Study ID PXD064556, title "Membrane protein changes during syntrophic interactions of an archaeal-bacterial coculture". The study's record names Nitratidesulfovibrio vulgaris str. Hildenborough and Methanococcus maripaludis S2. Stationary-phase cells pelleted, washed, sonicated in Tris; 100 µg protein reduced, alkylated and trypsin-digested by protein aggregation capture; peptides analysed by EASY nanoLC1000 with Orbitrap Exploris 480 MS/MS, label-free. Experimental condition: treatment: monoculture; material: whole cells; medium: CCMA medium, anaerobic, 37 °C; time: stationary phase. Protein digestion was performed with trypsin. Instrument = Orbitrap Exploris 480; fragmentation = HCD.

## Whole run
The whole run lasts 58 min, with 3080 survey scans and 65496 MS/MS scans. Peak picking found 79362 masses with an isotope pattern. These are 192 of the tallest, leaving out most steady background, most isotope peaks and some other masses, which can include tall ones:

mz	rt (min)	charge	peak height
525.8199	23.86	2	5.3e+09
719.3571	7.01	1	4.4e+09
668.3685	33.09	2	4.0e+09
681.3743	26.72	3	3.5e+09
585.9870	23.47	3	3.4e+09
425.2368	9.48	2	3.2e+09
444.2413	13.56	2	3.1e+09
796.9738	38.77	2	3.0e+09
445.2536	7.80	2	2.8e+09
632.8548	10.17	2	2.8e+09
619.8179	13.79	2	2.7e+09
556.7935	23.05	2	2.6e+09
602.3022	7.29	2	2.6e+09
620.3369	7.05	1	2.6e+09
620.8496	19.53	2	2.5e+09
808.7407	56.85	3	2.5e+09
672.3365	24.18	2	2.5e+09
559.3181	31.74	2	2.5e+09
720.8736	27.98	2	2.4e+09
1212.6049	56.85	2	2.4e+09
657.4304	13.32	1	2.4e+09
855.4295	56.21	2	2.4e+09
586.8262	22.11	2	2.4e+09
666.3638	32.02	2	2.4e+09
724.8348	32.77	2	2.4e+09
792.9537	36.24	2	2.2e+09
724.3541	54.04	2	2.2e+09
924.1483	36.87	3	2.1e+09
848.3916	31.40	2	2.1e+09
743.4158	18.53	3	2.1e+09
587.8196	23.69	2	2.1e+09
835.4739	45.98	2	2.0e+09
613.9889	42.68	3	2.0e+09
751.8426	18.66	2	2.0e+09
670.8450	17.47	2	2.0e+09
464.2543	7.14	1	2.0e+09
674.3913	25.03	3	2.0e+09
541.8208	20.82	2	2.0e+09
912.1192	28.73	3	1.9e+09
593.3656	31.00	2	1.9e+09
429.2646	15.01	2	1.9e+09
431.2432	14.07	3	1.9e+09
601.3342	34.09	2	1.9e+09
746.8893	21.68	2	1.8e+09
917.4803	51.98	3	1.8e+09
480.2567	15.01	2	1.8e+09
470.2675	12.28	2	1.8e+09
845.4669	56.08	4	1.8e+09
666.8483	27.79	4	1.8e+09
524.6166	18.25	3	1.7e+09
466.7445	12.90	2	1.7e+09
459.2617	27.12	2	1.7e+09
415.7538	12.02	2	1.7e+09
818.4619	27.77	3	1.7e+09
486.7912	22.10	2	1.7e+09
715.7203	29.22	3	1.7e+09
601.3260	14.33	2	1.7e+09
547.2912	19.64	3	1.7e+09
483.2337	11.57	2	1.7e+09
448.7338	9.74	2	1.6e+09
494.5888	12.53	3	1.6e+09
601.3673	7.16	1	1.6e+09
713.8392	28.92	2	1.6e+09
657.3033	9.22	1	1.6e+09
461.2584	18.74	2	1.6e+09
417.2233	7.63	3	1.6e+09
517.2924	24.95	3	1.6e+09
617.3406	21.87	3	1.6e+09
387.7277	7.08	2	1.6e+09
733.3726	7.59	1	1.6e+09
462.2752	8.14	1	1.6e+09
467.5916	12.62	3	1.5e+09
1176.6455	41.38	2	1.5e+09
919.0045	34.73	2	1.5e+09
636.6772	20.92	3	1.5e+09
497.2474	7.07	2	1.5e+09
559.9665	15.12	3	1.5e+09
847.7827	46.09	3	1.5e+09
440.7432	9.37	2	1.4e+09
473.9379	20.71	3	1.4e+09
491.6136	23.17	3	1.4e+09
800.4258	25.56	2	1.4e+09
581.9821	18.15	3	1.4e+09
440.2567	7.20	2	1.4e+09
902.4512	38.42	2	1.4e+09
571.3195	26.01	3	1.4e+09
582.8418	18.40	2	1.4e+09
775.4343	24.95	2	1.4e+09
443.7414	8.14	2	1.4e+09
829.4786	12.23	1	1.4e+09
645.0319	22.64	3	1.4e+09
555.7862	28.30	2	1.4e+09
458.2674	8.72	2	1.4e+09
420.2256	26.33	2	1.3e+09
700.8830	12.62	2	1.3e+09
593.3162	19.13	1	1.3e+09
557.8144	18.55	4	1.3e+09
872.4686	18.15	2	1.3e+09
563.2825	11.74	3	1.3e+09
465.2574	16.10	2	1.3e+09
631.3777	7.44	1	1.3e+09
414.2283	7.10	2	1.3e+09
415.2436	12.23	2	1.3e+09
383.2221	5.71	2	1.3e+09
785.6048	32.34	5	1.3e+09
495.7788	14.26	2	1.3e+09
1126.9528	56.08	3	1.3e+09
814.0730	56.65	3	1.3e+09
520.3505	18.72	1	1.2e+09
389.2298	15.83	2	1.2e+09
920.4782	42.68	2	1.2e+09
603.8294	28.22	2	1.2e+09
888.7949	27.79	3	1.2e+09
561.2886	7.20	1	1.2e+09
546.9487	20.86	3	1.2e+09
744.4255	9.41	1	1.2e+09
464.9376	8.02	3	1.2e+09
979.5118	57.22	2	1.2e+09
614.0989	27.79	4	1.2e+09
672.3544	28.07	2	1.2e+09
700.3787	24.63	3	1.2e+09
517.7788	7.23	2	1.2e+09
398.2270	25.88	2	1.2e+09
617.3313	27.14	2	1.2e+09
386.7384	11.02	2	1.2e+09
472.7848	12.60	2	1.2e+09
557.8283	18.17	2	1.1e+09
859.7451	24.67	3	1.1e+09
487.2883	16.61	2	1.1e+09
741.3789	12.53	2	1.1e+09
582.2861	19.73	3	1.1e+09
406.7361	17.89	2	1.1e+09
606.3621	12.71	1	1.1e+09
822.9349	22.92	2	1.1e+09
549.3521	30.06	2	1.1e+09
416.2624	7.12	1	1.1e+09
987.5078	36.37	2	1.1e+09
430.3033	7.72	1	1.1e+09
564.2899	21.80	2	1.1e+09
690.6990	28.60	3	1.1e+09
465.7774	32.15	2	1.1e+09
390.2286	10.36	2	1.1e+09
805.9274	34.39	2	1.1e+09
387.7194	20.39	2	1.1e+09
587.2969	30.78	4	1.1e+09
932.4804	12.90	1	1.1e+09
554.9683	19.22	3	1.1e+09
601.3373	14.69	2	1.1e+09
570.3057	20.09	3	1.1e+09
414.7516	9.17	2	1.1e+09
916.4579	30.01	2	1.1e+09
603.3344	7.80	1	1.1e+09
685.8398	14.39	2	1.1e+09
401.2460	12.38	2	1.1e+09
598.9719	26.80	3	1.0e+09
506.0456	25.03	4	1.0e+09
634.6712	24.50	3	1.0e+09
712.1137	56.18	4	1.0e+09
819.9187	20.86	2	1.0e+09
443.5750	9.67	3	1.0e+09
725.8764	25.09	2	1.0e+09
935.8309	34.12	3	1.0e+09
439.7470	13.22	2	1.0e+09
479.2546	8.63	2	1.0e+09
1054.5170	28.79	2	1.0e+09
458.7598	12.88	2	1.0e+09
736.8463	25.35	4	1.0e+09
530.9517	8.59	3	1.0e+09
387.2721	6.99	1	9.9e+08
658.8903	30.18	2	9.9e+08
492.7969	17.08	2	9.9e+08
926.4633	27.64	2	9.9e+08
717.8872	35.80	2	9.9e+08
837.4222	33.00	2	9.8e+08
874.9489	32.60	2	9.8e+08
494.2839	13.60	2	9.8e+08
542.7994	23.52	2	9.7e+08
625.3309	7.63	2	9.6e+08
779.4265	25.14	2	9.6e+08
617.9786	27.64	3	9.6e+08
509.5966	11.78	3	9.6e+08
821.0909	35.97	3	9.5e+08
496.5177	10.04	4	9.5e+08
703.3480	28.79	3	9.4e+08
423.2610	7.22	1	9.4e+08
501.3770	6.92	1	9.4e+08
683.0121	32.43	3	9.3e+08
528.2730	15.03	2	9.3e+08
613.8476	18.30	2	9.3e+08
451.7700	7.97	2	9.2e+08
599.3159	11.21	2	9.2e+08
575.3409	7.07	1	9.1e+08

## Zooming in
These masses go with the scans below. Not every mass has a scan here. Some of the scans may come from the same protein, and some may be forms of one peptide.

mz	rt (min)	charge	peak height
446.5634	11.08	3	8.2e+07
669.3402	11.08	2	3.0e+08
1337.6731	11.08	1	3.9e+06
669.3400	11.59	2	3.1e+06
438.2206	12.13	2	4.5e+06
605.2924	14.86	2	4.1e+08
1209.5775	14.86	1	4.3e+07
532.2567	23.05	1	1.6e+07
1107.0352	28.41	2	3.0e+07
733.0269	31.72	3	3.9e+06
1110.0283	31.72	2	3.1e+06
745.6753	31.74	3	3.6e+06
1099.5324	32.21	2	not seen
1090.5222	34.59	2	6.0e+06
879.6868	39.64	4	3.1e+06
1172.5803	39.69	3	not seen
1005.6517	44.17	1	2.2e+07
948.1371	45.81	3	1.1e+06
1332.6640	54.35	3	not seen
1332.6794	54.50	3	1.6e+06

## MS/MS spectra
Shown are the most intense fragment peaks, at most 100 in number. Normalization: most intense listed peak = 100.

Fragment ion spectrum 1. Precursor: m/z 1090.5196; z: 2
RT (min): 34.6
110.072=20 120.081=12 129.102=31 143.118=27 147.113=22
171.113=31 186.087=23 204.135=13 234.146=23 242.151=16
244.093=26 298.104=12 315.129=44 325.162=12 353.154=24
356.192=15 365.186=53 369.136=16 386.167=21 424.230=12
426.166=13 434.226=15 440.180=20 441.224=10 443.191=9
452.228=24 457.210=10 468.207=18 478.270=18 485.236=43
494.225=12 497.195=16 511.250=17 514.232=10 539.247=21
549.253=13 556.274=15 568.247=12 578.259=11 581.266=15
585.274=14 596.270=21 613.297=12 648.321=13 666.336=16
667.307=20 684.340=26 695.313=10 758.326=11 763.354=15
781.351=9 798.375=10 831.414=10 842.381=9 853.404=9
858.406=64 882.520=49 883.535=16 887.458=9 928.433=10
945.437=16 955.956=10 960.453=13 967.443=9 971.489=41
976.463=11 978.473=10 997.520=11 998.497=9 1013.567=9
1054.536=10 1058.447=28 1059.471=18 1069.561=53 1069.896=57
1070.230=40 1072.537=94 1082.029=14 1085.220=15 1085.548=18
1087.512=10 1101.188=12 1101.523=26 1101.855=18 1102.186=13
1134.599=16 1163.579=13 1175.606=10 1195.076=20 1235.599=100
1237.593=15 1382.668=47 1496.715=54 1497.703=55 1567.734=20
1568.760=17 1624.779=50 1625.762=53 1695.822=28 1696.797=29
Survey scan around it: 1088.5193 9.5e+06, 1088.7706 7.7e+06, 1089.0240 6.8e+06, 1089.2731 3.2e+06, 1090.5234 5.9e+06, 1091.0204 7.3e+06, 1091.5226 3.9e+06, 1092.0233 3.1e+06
What it could be: {"AVANEAGANFYTIN[-17.0265]GPEIMSK": "35%", "AVANEAGANFYTIN[-17.0265]GPELMSK": "35%"}
Fragment ions, taking the likeliest candidate:
1235.599  y11
1072.537  y10
858.406  y8
1496.715  y13
365.186  y3
1624.779  y15
1382.668  y12
315.129  int(ANE)
485.236  b5
971.489  y9
129.102  y1-H2O
171.113  b2
1695.822  y16
143.118  a2
684.340  b8
244.093  int(NE)
234.146  y2
186.087  int(AN)
147.113  y1
596.270  b7-NH3
386.167  int(ANEA)
539.247  b6-NH3
1567.734  y14
667.307  b8-NH3
478.270  y4
468.207  b5-NH3
945.437  b10
242.151  b3
356.192  b4
556.274  b6
613.297  b7
120.081  imm. F
798.375  b9
1054.536  y10-H2O
781.351  b9-NH3

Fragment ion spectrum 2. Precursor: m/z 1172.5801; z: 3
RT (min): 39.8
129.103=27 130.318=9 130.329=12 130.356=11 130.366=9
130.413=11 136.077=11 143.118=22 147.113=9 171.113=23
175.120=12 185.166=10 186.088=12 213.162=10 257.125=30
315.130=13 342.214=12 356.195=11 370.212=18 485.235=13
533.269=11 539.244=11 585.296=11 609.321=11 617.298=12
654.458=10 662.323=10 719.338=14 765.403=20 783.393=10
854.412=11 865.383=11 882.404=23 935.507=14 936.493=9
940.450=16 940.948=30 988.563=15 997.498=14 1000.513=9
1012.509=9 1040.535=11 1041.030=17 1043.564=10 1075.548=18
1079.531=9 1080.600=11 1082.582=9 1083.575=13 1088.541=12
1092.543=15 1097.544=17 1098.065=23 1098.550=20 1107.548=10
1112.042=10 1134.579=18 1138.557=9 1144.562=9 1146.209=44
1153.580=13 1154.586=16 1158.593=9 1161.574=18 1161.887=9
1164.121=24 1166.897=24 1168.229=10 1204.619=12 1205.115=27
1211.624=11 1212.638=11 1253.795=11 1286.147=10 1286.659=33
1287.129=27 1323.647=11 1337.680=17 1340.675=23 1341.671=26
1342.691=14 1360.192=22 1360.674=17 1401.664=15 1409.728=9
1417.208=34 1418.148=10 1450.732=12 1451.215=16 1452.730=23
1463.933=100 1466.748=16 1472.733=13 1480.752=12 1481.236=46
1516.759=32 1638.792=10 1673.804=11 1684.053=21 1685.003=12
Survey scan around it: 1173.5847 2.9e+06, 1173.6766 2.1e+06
What it could be: {"AVANEAGANFYTINGPEIMSKYVGETEENLRK": "45%", "AVANEAGANFYTINGPELMSKYVGETEENLRK": "45%"}
Fragment ions, taking the likeliest candidate:
129.103  y1-H2O
1205.115  y21++ isotope
1166.897  precursor-NH3+++
171.113  b2
143.118  a2
1075.548  y9
1097.544  y19++
1041.030  y18++ isotope
1337.680  y11
485.235  b5
1480.752  y26++
1088.541  y19-H2O++
1204.619  y21++
136.077  imm. Y
356.195  b4
1040.535  y18++
539.244  b6-NH3
1286.147  y22++
147.113  y1
1000.513  y8-H2O
Likely also present: ANALYEGYPLSTALARPLIAIK (2+), giving b2 186.088, b3 257.125, b4 370.212, y6 654.458, b6 662.323, b7 719.338, b8 882.404, b10 1092.543, y12 1253.795, y14 1463.933

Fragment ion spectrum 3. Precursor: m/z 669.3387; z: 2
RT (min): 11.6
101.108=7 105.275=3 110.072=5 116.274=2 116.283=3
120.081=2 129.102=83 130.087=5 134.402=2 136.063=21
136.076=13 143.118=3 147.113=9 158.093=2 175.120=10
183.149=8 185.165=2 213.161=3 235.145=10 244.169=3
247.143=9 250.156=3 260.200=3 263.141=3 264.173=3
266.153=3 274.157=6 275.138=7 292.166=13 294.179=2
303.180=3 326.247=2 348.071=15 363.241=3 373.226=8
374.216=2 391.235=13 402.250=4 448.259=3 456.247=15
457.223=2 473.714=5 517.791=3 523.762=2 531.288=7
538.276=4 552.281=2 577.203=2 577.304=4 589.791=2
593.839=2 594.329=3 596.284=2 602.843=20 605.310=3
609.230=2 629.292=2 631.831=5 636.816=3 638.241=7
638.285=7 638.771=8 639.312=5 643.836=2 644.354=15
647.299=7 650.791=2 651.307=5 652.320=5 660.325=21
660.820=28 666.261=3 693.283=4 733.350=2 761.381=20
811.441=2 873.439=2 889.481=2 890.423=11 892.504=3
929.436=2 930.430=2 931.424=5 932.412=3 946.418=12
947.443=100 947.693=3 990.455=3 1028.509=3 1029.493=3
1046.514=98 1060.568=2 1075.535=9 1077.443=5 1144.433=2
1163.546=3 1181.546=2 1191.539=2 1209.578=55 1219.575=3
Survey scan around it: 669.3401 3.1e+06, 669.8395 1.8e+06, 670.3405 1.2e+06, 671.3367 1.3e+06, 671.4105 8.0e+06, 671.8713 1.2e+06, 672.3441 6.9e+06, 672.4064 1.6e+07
What it could be: {"KYVGETEENLR": "99%"}
Fragment ions:
947.443  y8
1046.514  y9
1209.578  y10
660.820  precursor-NH3++
660.325  y5
761.381  y6
391.235  b3
136.076  imm. Y
292.166  b2
890.423  y7
175.120  y1
235.145  int(YV-CO)
373.226  b3-H2O
101.108  a1
531.288  y4
275.138  b2-NH3
274.157  b2-H2O
577.304  b5
402.250  y3
363.241  a3
263.141  int(YV)
1163.546  b10
1028.509  y9-H2O
1029.493  y9-NH3
264.173  a2
448.259  b4
930.430  y8-NH3
523.762  y9++
596.284  y10-H2O++
158.093  y1-NH3
929.436  y8-H2O

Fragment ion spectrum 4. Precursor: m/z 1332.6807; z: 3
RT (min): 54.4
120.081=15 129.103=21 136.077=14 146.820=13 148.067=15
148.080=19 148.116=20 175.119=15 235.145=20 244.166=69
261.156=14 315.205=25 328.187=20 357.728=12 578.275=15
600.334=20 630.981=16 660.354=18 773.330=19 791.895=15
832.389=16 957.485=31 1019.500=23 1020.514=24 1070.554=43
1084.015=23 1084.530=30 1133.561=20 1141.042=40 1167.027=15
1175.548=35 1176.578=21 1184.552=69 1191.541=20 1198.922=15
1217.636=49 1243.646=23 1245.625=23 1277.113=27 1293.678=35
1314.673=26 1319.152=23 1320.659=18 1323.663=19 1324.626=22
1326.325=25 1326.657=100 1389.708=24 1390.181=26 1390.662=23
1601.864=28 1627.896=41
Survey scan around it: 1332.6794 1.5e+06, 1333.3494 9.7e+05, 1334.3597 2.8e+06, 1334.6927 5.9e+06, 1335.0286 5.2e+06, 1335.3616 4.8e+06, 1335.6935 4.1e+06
What it could be: {"YVGETEENLRKIFEEAEENSPSIIFIDEIDAVAPK as its M+1 isotope": "90%"}
Fragment ions:
1326.657  precursor-NH3+++
244.166  y2
1184.552  b20++
1217.636  y11
1070.554  y10
1627.896  y15
1141.042  b19++
1175.548  b20-H2O++
957.485  y9
1326.325  precursor-H2O+++
315.205  y3
1019.500  b17++
1084.015  b18++
1324.626  b23-NH3++
129.103  y1-H2O
235.145  a2
600.334  y6
1191.541  b10
120.081  imm. F
136.077  imm. Y

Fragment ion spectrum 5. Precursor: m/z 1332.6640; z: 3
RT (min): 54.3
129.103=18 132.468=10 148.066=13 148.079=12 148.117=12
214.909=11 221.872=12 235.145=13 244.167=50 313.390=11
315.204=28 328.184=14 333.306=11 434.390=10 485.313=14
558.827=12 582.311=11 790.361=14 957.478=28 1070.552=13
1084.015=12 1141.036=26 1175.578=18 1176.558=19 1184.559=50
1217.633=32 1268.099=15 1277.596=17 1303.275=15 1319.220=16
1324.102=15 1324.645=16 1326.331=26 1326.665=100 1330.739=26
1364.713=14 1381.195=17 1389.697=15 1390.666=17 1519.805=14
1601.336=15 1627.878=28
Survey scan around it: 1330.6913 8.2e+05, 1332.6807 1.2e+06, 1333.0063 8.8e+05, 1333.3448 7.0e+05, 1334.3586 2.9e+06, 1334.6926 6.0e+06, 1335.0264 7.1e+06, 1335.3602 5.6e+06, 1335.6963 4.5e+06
What it could be: {"YVGETEENLRKIFEEAEENSPSIIFIDEIDAVAPK as its M+1 isotope": "90%"}
Fragment ions:
1326.665  precursor-NH3+++
244.167  y2
1184.559  b20++
1217.633  y11
1627.878  y15
315.204  y3
957.478  y9
1326.331  precursor-H2O+++
1330.739  y12
1141.036  b19++
129.103  y1-H2O
1324.645  b23-NH3++
1389.697  b24++
1268.099  b22-NH3++
485.313  y5
235.145  a2
1070.552  y10
1084.015  b18++

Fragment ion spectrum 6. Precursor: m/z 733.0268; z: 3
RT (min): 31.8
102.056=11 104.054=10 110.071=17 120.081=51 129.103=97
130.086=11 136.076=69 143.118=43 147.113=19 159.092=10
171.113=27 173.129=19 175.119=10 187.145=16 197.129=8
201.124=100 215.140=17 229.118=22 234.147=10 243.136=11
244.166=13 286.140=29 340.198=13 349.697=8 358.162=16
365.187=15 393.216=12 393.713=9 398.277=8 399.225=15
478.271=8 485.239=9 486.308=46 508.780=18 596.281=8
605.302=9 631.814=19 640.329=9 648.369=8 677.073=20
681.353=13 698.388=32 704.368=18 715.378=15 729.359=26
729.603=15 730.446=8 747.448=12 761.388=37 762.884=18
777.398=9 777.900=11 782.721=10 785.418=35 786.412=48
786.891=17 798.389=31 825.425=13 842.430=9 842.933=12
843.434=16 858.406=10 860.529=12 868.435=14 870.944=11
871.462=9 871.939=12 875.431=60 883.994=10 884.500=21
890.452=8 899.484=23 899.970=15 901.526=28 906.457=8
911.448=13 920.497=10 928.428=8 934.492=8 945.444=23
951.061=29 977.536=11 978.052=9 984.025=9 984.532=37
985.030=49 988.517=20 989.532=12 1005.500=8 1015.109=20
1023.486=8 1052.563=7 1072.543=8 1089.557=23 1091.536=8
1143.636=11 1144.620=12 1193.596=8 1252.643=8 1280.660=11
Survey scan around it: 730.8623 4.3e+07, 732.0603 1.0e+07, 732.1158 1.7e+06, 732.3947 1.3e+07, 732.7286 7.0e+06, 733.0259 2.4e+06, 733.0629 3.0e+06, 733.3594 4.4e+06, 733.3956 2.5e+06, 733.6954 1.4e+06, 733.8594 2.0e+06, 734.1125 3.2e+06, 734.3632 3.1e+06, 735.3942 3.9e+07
What it could be: {"AVANEAGANFYTINGPEIMSK": "50%", "AVANEAGANFYTINGPELMSK": "50%"}
Fragment ions, taking the likeliest candidate:
129.103  y1-H2O
136.076  imm. Y
875.431  y8
120.081  imm. F
143.118  a2
761.388  y7
171.113  b2
945.444  b10
1089.557  y10
988.517  y9
147.113  y1
704.368  y6
365.187  y3
130.086  y1-NH3
102.056  imm. E
104.054  imm. M
234.147  y2
858.406  y8-NH3
485.239  b5
928.428  b10-NH3
1072.543  y10-NH3
478.271  y4
Likely also present: DIGLIIHMSAGTSISPDPNKK (3+), giving b2 229.118, b3 286.140, b4 399.225, y4 486.308, y6 698.388, y7 785.418

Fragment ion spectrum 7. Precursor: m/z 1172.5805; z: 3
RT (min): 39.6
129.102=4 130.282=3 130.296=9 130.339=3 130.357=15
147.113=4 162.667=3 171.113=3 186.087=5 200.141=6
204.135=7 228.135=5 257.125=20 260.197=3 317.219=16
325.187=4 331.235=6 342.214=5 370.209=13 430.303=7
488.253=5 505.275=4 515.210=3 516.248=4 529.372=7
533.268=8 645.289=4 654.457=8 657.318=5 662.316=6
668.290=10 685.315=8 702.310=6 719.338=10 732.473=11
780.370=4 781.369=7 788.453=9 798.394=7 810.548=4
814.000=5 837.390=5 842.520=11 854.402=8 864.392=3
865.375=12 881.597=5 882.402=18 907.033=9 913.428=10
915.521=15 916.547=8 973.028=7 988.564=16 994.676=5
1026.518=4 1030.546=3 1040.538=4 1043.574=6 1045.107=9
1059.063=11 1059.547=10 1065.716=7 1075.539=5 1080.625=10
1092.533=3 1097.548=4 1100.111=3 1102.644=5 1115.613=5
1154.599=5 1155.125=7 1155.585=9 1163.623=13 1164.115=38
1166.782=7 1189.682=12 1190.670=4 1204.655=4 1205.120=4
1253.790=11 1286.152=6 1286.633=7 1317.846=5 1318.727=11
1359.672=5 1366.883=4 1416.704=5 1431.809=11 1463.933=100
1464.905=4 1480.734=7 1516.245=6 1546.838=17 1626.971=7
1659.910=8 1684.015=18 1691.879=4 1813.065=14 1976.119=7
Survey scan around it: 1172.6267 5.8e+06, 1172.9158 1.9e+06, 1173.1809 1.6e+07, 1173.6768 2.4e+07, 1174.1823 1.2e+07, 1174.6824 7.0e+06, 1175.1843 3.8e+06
What it could be: {"AVANEAGANFYTINGPEIMSKYVGETEENLRK": "45%", "AVANEAGANFYTINGPELMSKYVGETEENLRK": "45%"}
Fragment ions, taking the likeliest candidate:
1480.734  y26++
1286.152  y22++
200.141  y3-NH3++
1516.245  y27++
1416.704  y24++
1359.672  y23++
1075.539  y9
1040.538  y18++
147.113  y1
780.370  b9-H2O
129.102  y1-H2O
1097.548  y19++
171.113  b2
Likely also present: ANALYEGYPLSTALARPLIAIK (2+), giving b2 186.087, b3 257.125, y2 260.197, y3 331.235, b4 370.209, y6 654.457, b6 662.316, b7 719.338, y8 881.597, b8 882.402, y9 994.676, y10 1065.716, b10 1092.533, y13 1366.883, y14 1463.933, y16 1684.015, b16 1691.879, y17 1813.065, y18 1976.119

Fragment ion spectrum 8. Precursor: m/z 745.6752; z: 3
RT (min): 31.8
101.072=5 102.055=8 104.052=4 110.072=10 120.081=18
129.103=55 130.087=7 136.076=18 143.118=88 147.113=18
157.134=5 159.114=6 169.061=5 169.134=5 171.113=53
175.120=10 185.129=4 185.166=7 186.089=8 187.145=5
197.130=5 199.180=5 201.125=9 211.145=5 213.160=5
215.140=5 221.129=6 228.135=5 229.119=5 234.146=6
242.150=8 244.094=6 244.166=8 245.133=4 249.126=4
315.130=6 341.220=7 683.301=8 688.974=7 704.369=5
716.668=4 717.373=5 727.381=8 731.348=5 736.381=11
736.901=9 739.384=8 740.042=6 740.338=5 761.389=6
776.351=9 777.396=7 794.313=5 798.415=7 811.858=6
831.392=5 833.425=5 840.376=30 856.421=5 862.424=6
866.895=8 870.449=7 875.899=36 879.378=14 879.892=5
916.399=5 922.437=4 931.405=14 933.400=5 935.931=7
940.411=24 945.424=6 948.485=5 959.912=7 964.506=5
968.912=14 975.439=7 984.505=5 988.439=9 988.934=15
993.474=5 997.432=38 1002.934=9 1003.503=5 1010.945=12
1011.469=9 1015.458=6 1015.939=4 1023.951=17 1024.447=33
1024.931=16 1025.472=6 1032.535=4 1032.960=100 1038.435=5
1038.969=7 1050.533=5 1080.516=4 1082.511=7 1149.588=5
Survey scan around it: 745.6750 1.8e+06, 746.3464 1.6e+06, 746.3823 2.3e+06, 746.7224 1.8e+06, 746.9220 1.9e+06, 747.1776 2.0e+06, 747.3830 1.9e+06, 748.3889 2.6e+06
What it could be: not identified

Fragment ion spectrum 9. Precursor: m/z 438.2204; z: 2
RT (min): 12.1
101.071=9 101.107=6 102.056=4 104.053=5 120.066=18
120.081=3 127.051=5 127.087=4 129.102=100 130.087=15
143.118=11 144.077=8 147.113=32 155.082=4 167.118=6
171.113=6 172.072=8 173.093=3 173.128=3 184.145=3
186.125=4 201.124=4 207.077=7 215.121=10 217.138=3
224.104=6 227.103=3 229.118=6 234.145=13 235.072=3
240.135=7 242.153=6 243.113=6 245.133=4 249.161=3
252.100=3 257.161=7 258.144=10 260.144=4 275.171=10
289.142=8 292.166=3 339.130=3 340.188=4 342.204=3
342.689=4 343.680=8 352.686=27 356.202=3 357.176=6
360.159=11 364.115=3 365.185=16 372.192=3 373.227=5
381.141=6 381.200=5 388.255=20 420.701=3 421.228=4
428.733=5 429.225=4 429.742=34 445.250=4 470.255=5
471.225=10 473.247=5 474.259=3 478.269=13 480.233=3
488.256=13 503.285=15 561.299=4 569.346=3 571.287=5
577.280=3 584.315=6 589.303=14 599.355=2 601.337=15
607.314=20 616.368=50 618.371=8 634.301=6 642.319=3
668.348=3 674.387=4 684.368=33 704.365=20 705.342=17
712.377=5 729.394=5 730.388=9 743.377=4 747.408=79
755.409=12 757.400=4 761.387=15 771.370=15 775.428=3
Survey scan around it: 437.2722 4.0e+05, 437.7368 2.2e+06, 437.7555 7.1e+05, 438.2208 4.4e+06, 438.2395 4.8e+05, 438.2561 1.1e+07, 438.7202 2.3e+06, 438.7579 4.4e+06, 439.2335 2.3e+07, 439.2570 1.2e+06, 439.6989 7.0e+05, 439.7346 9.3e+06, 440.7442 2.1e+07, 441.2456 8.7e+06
What it could be: {"NGPEIMSK": "50%", "NGPELMSK": "50%"}
Fragment ions, taking the likeliest candidate:
129.102  y1-H2O
147.113  y1
352.686  y6++
607.314  y5
704.365  y6
365.185  y3
761.387  y7
130.087  y1-NH3
589.303  y5-H2O
478.269  y4
234.145  y2
471.225  int(PEIM)
343.680  y6-H2O++
144.077  a2
172.072  b2
101.107  imm. K
381.141  b4-NH3
104.053  imm. M
381.200  y7++
102.056  imm. E
340.188  int(PEI)
743.377  y7-H2O
252.100  b3-NH3
372.192  y7-H2O++

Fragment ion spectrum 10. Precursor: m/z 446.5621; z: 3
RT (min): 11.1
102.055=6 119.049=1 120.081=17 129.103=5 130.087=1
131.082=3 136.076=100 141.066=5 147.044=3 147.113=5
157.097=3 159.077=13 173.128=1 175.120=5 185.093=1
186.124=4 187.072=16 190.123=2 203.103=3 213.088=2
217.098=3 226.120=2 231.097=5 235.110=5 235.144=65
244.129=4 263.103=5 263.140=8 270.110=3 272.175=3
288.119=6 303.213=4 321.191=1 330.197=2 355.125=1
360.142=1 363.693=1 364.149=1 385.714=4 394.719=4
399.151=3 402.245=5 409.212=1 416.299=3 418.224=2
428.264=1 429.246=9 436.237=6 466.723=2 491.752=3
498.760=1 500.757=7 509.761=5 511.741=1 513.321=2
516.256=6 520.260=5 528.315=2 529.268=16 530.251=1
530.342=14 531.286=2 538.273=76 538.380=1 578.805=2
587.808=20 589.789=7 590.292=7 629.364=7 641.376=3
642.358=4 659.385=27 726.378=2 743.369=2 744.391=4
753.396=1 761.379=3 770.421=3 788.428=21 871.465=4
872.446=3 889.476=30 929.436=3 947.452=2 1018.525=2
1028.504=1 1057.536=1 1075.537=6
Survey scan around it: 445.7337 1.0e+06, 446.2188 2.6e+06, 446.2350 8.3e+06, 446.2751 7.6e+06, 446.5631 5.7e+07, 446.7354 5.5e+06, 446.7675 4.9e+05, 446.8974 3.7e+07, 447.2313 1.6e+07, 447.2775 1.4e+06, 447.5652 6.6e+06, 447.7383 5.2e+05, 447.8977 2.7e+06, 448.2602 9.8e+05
What it could be: {"YVGETEENLRK": "99%"}
Fragment ions:
136.076  imm. Y
538.273  y9++
235.144  a2
889.476  y7
659.385  y5
788.428  y6
587.808  y10++
187.072  int(GE)
529.268  y9-H2O++
530.342  y4
159.077  int(GE-CO)
263.140  b2
500.757  y8-H2O++
436.237  y7-H2O++
288.119  int(GET)
102.055  imm. E
1075.537  y9
231.097  int(ET)
509.761  y8++
147.113  y1
129.103  y1-H2O
303.213  y2
394.719  y6++
871.465  y7-H2O
385.714  y6-H2O++
642.358  y5-NH3
872.446  y7-NH3
203.103  int(ET-CO)
157.097  int(VG)
270.110  int(GET-H2O)
416.299  y3
641.376  y5-H2O
770.421  y6-H2O
213.088  int(ET-H2O)
330.197  y5++
578.805  y10-H2O++
513.321  y4-NH3
1018.525  y8
130.087  y1-NH3
321.191  y5-H2O++
360.142  int(ETE)
1057.536  y9-H2O

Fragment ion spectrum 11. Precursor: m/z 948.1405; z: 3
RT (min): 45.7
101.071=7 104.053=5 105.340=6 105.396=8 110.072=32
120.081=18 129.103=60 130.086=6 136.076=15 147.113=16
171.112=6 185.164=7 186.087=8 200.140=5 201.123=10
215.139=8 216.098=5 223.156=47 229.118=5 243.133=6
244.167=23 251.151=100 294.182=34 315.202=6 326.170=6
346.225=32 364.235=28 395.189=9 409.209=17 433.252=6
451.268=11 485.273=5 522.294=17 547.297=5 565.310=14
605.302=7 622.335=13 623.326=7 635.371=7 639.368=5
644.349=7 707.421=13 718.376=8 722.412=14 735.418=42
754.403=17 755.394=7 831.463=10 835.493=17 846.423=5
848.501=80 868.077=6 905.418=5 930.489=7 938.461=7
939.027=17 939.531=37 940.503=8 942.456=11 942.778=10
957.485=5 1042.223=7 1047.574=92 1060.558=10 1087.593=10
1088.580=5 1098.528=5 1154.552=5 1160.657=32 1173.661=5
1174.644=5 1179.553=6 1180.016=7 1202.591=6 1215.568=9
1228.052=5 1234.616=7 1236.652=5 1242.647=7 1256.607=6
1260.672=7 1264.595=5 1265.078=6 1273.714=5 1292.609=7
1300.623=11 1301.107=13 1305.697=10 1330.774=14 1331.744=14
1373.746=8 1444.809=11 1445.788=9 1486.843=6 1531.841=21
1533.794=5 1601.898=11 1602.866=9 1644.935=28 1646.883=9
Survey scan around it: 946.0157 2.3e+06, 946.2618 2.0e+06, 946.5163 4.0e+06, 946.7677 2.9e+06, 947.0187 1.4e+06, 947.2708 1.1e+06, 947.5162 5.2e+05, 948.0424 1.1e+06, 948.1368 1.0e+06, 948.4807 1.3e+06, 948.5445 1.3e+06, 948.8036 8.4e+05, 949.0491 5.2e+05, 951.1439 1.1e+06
What it could be: {"KIFEEAEENSPSIIFIDEIDAVAPK + a potassium ion in place of a proton (+37.956 Da) (site open)": "35%"}
Fragment ions:
129.103  y1-H2O
244.167  y2
120.081  imm. F
147.113  y1
722.412  y13++
1301.107  y23++
942.456  precursor-NH3+++
718.376  b6
1292.609  y23-NH3++
315.202  y3
130.086  y1-NH3
1179.553  b20++
1098.528  y20++
1264.595  b22++
1154.552  y21-NH3++
957.485  y9

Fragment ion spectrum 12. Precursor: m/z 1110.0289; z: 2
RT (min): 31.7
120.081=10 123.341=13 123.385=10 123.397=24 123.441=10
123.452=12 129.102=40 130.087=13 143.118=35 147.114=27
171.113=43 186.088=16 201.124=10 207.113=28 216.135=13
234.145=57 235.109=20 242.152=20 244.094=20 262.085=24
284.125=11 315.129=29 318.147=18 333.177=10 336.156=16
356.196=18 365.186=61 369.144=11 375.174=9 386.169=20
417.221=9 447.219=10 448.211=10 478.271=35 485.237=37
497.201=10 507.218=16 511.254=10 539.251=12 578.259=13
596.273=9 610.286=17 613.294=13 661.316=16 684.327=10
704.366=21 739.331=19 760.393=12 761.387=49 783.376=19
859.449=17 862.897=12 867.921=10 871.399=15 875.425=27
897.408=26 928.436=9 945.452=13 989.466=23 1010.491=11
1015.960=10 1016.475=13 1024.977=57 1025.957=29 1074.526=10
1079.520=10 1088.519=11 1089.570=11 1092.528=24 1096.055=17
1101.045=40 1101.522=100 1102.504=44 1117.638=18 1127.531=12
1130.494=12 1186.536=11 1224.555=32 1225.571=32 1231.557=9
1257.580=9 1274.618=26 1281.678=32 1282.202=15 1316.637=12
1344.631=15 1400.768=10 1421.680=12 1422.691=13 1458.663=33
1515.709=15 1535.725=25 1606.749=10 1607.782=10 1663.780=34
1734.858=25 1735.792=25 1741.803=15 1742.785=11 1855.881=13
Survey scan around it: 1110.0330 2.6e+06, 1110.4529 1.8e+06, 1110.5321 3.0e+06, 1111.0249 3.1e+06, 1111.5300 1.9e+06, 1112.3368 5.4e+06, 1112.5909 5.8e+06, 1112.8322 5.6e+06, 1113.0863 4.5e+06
What it could be: no confident match

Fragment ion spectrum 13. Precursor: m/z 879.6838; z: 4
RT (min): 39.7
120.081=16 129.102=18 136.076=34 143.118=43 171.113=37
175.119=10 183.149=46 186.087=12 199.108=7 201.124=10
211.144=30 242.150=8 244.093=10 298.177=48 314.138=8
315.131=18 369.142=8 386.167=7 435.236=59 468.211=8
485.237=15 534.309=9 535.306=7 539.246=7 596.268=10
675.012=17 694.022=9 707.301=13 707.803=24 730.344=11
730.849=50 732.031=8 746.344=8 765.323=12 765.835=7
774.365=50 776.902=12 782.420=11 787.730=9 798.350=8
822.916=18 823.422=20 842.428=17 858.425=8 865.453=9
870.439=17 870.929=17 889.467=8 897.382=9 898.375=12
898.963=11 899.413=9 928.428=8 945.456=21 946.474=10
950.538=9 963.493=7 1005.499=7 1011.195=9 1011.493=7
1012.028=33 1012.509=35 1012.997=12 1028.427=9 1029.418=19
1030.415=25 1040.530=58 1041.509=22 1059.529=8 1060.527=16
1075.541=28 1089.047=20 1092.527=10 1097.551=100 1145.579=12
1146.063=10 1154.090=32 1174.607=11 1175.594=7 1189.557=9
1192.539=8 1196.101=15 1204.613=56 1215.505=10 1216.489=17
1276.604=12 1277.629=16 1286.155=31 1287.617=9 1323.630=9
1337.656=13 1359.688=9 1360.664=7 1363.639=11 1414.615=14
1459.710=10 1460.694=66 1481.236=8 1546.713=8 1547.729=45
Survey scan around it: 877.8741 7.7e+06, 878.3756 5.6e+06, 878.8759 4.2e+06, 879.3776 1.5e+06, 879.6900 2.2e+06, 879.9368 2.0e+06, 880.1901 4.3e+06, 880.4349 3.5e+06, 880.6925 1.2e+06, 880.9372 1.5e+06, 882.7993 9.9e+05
What it could be: {"AVANEAGANFYTINGPEIMSKYVGETEENLRK": "50%", "AVANEAGANFYTINGPELMSKYVGETEENLRK": "50%"}
Fragment ions, taking the likeliest candidate:
1097.551  y19++
1040.530  y18++
1204.613  y21++
143.118  a2
171.113  b2
136.076  imm. Y
1012.028  y17++
1154.090  y20++
1286.155  y22++
1075.541  y9
945.456  b10
1089.047  y19-NH3++
315.131  int(ANE)
129.102  y1-H2O
842.428  y14++
675.012  y17+++
1277.629  y22-NH3++
120.081  imm. F
485.237  b5
1196.101  y21-NH3++
1337.656  y11
776.902  y13++
1145.579  y20-NH3++
186.087  int(AN)
898.963  y15++
1174.607  y10
596.268  b7-NH3
244.093  int(NE)
694.022  y18+++
1359.688  y23++
468.211  b5-NH3
889.467  y7
928.428  b10-NH3
732.031  y19+++
242.150  b3
1192.539  b12-NH3
386.167  int(ANEA)
539.246  b6-NH3
963.493  y16++

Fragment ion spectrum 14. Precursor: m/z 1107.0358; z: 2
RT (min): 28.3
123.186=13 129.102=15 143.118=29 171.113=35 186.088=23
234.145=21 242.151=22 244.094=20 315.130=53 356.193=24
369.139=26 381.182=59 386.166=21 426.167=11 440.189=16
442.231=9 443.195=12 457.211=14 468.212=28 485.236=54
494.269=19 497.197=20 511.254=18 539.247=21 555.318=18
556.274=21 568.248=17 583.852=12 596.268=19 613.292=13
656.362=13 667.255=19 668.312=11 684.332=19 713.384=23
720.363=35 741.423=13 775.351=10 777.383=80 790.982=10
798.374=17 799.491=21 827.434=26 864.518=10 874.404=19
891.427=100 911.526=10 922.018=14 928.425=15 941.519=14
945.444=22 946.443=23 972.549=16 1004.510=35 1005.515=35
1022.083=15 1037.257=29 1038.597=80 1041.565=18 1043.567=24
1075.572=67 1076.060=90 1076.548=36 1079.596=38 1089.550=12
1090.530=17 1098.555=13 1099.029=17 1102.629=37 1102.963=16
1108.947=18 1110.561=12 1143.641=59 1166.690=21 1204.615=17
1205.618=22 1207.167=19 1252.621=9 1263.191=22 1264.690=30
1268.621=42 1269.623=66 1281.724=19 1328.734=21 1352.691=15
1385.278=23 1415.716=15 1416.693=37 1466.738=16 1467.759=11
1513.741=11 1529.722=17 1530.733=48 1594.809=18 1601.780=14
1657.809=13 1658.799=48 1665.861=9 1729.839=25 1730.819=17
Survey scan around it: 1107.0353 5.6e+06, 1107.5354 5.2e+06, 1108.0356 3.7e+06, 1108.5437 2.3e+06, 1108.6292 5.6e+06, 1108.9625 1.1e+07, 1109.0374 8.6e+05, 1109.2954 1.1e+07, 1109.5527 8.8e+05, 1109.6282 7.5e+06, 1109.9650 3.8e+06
What it could be: {"AVANEAGANFYTINGPEIM[+15.9949]SK": "50%", "AVANEAGANFYTINGPELM[+15.9949]SK": "50%"}
Fragment ions, taking the likeliest candidate:
891.427  y8
777.383  y7
381.182  y3
485.236  b5
315.130  int(ANE)
1268.621  y11
171.113  b2
720.363  y6
1005.515  y9 isotope
1004.510  y9
143.118  a2
468.212  b5-NH3
356.193  b4
946.443  b10 isotope
713.384  y7-CH4SO
242.151  b3
945.444  b10
386.166  int(ANEA)
556.274  b6
234.145  y2
539.247  b6-NH3
596.268  b7-NH3
684.332  b8
494.269  y4
874.404  y8-NH3
1041.565  y10-CH4SO
798.374  b9
1529.722  y13
129.102  y1-H2O
928.425  b10-NH3
613.292  b7
656.362  y6-CH4SO

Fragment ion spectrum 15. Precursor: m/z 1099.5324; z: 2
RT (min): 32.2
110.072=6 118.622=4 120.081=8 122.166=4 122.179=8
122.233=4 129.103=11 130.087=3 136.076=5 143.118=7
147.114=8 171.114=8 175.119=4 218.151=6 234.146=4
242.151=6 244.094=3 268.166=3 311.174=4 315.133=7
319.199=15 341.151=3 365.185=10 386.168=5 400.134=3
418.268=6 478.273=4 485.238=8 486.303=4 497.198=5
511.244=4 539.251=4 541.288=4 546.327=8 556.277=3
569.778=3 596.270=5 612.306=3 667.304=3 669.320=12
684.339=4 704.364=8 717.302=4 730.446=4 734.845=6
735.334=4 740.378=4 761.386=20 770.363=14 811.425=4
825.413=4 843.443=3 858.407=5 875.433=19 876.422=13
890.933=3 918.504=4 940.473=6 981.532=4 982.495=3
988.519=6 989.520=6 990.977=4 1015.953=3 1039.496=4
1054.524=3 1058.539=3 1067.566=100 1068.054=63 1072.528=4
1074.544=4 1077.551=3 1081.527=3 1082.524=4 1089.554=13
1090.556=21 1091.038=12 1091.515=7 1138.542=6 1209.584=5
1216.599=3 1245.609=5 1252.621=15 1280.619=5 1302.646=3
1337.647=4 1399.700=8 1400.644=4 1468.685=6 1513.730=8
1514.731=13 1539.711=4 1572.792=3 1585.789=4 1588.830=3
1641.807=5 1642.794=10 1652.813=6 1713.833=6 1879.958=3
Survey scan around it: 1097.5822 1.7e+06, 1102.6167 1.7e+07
What it could be: {"AVANEAGAN[+0.9840]FYTINGPEIMSK": "50%", "AVANEAGAN[+0.9840]FYTINGPELMSK": "50%"}
Fragment ions, taking the likeliest candidate:
761.386  y7
875.433  y8
1252.621  y11
1089.554  y10
1514.731  y13
129.103  y1-H2O
365.185  y3
1642.794  y15
1399.700  y12
147.114  y1
485.238  b5
120.081  imm. F
704.364  y6
171.114  b2
315.133  int(ANE)
143.118  a2
242.151  b3
1713.833  y16
989.520  y9 isotope
988.519  y9
136.076  imm. Y
386.168  int(ANEA)
858.407  y8-NH3
596.270  b7-NH3
478.273  y4
684.339  b8
234.146  y2
539.251  b6-NH3
1072.528  y10-NH3
1585.789  y14
556.277  b6
244.094  int(GAN[+0.9840])
667.304  b8-NH3
130.087  y1-NH3

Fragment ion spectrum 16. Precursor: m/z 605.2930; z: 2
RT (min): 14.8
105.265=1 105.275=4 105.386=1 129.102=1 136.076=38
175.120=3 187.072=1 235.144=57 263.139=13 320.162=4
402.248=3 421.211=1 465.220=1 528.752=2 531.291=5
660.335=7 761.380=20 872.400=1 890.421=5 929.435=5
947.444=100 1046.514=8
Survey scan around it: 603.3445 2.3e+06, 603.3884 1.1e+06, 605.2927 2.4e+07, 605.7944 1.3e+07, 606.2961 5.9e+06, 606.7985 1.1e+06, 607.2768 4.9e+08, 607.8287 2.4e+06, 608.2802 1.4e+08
Relative to scan 3, this peptide measures about 128.09 Da lighter. The peaks in common include scan 3's y1, y3, y4, y5, y6, y7, y8 and y9. Moved by the same mass: that scan's b3 to 263.139 (b2 here), b4 to 320.162 (b3 here).
What it could be: {"YVGETEENLR": "99%"}
Fragment ions:
947.444  y8
235.144  a2
136.076  imm. Y
761.380  y6
263.139  b2
1046.514  y9
660.335  y5
531.291  y4
890.421  y7
929.435  y8-H2O
320.162  b3
175.120  y1
402.248  y3
465.220  y8-H2O++
187.072  int(GE)

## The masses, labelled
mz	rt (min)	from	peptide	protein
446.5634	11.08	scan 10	YVGETEENLRK	CDC48 cell division cycle protein family member (Q6M0U2)
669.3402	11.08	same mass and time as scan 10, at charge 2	YVGETEENLRK	CDC48 cell division cycle protein family member (Q6M0U2)
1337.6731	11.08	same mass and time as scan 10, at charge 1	YVGETEENLRK	CDC48 cell division cycle protein family member (Q6M0U2)
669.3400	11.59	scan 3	KYVGETEENLR	CDC48 cell division cycle protein family member (Q6M0U2)
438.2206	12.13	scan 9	NGPEIMSK (I or L uncertain)	CDC48 cell division cycle protein family member (Q6M0U2)
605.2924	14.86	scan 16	YVGETEENLR	CDC48 cell division cycle protein family member (Q6M0U2)
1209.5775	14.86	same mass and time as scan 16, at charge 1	YVGETEENLR	CDC48 cell division cycle protein family member (Q6M0U2)
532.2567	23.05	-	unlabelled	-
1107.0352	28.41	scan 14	AVANEAGANFYTINGPEIM[+15.9949]SK (I or L uncertain)	CDC48 cell division cycle protein family member (Q6M0U2)
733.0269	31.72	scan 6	AVANEAGANFYTINGPEIMSK (I or L uncertain)	CDC48 cell division cycle protein family member (Q6M0U2)
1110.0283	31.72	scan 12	unlabelled	-
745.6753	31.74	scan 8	unlabelled	-
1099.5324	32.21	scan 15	AVANEAGAN[+0.9840]FYTINGPEIMSK (I or L uncertain)	CDC48 cell division cycle protein family member (Q6M0U2)
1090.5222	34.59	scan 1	AVANEAGANFYTIN[-17.0265]GPEIMSK (only a guess)	CDC48 cell division cycle protein family member (Q6M0U2), if the peptide is right
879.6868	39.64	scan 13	AVANEAGANFYTINGPEIMSKYVGETEENLRK (I or L uncertain)	CDC48 cell division cycle protein family member (Q6M0U2)
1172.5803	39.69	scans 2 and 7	AVANEAGANFYTINGPEIMSKYVGETEENLRK (I or L uncertain)	CDC48 cell division cycle protein family member (Q6M0U2)
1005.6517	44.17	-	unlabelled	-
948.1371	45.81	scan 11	KIFEEAEENSPSIIFIDEIDAVAPK and a potassium ion in place of a proton (+37.956 Da), position not fixed by the fragments (only a guess)	CDC48 cell division cycle protein family member (Q6M0U2), if the peptide is right
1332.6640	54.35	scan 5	YVGETEENLRKIFEEAEENSPSIIFIDEIDAVAPK as its M+1 isotope	CDC48 cell division cycle protein family member (Q6M0U2)
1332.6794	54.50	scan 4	YVGETEENLRKIFEEAEENSPSIIFIDEIDAVAPK as its M+1 isotope	CDC48 cell division cycle protein family member (Q6M0U2)

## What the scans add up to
- Scans 2, 3, 4, 5, 6, 7, 9, 10, 13, 14, 15 and 16: 7 peptides of CDC48 cell division cycle protein family member (MMP0176, Q6M0U2). These scans cover residues 230-285 of its 788 residues. Scans 1 and 11 may belong here too.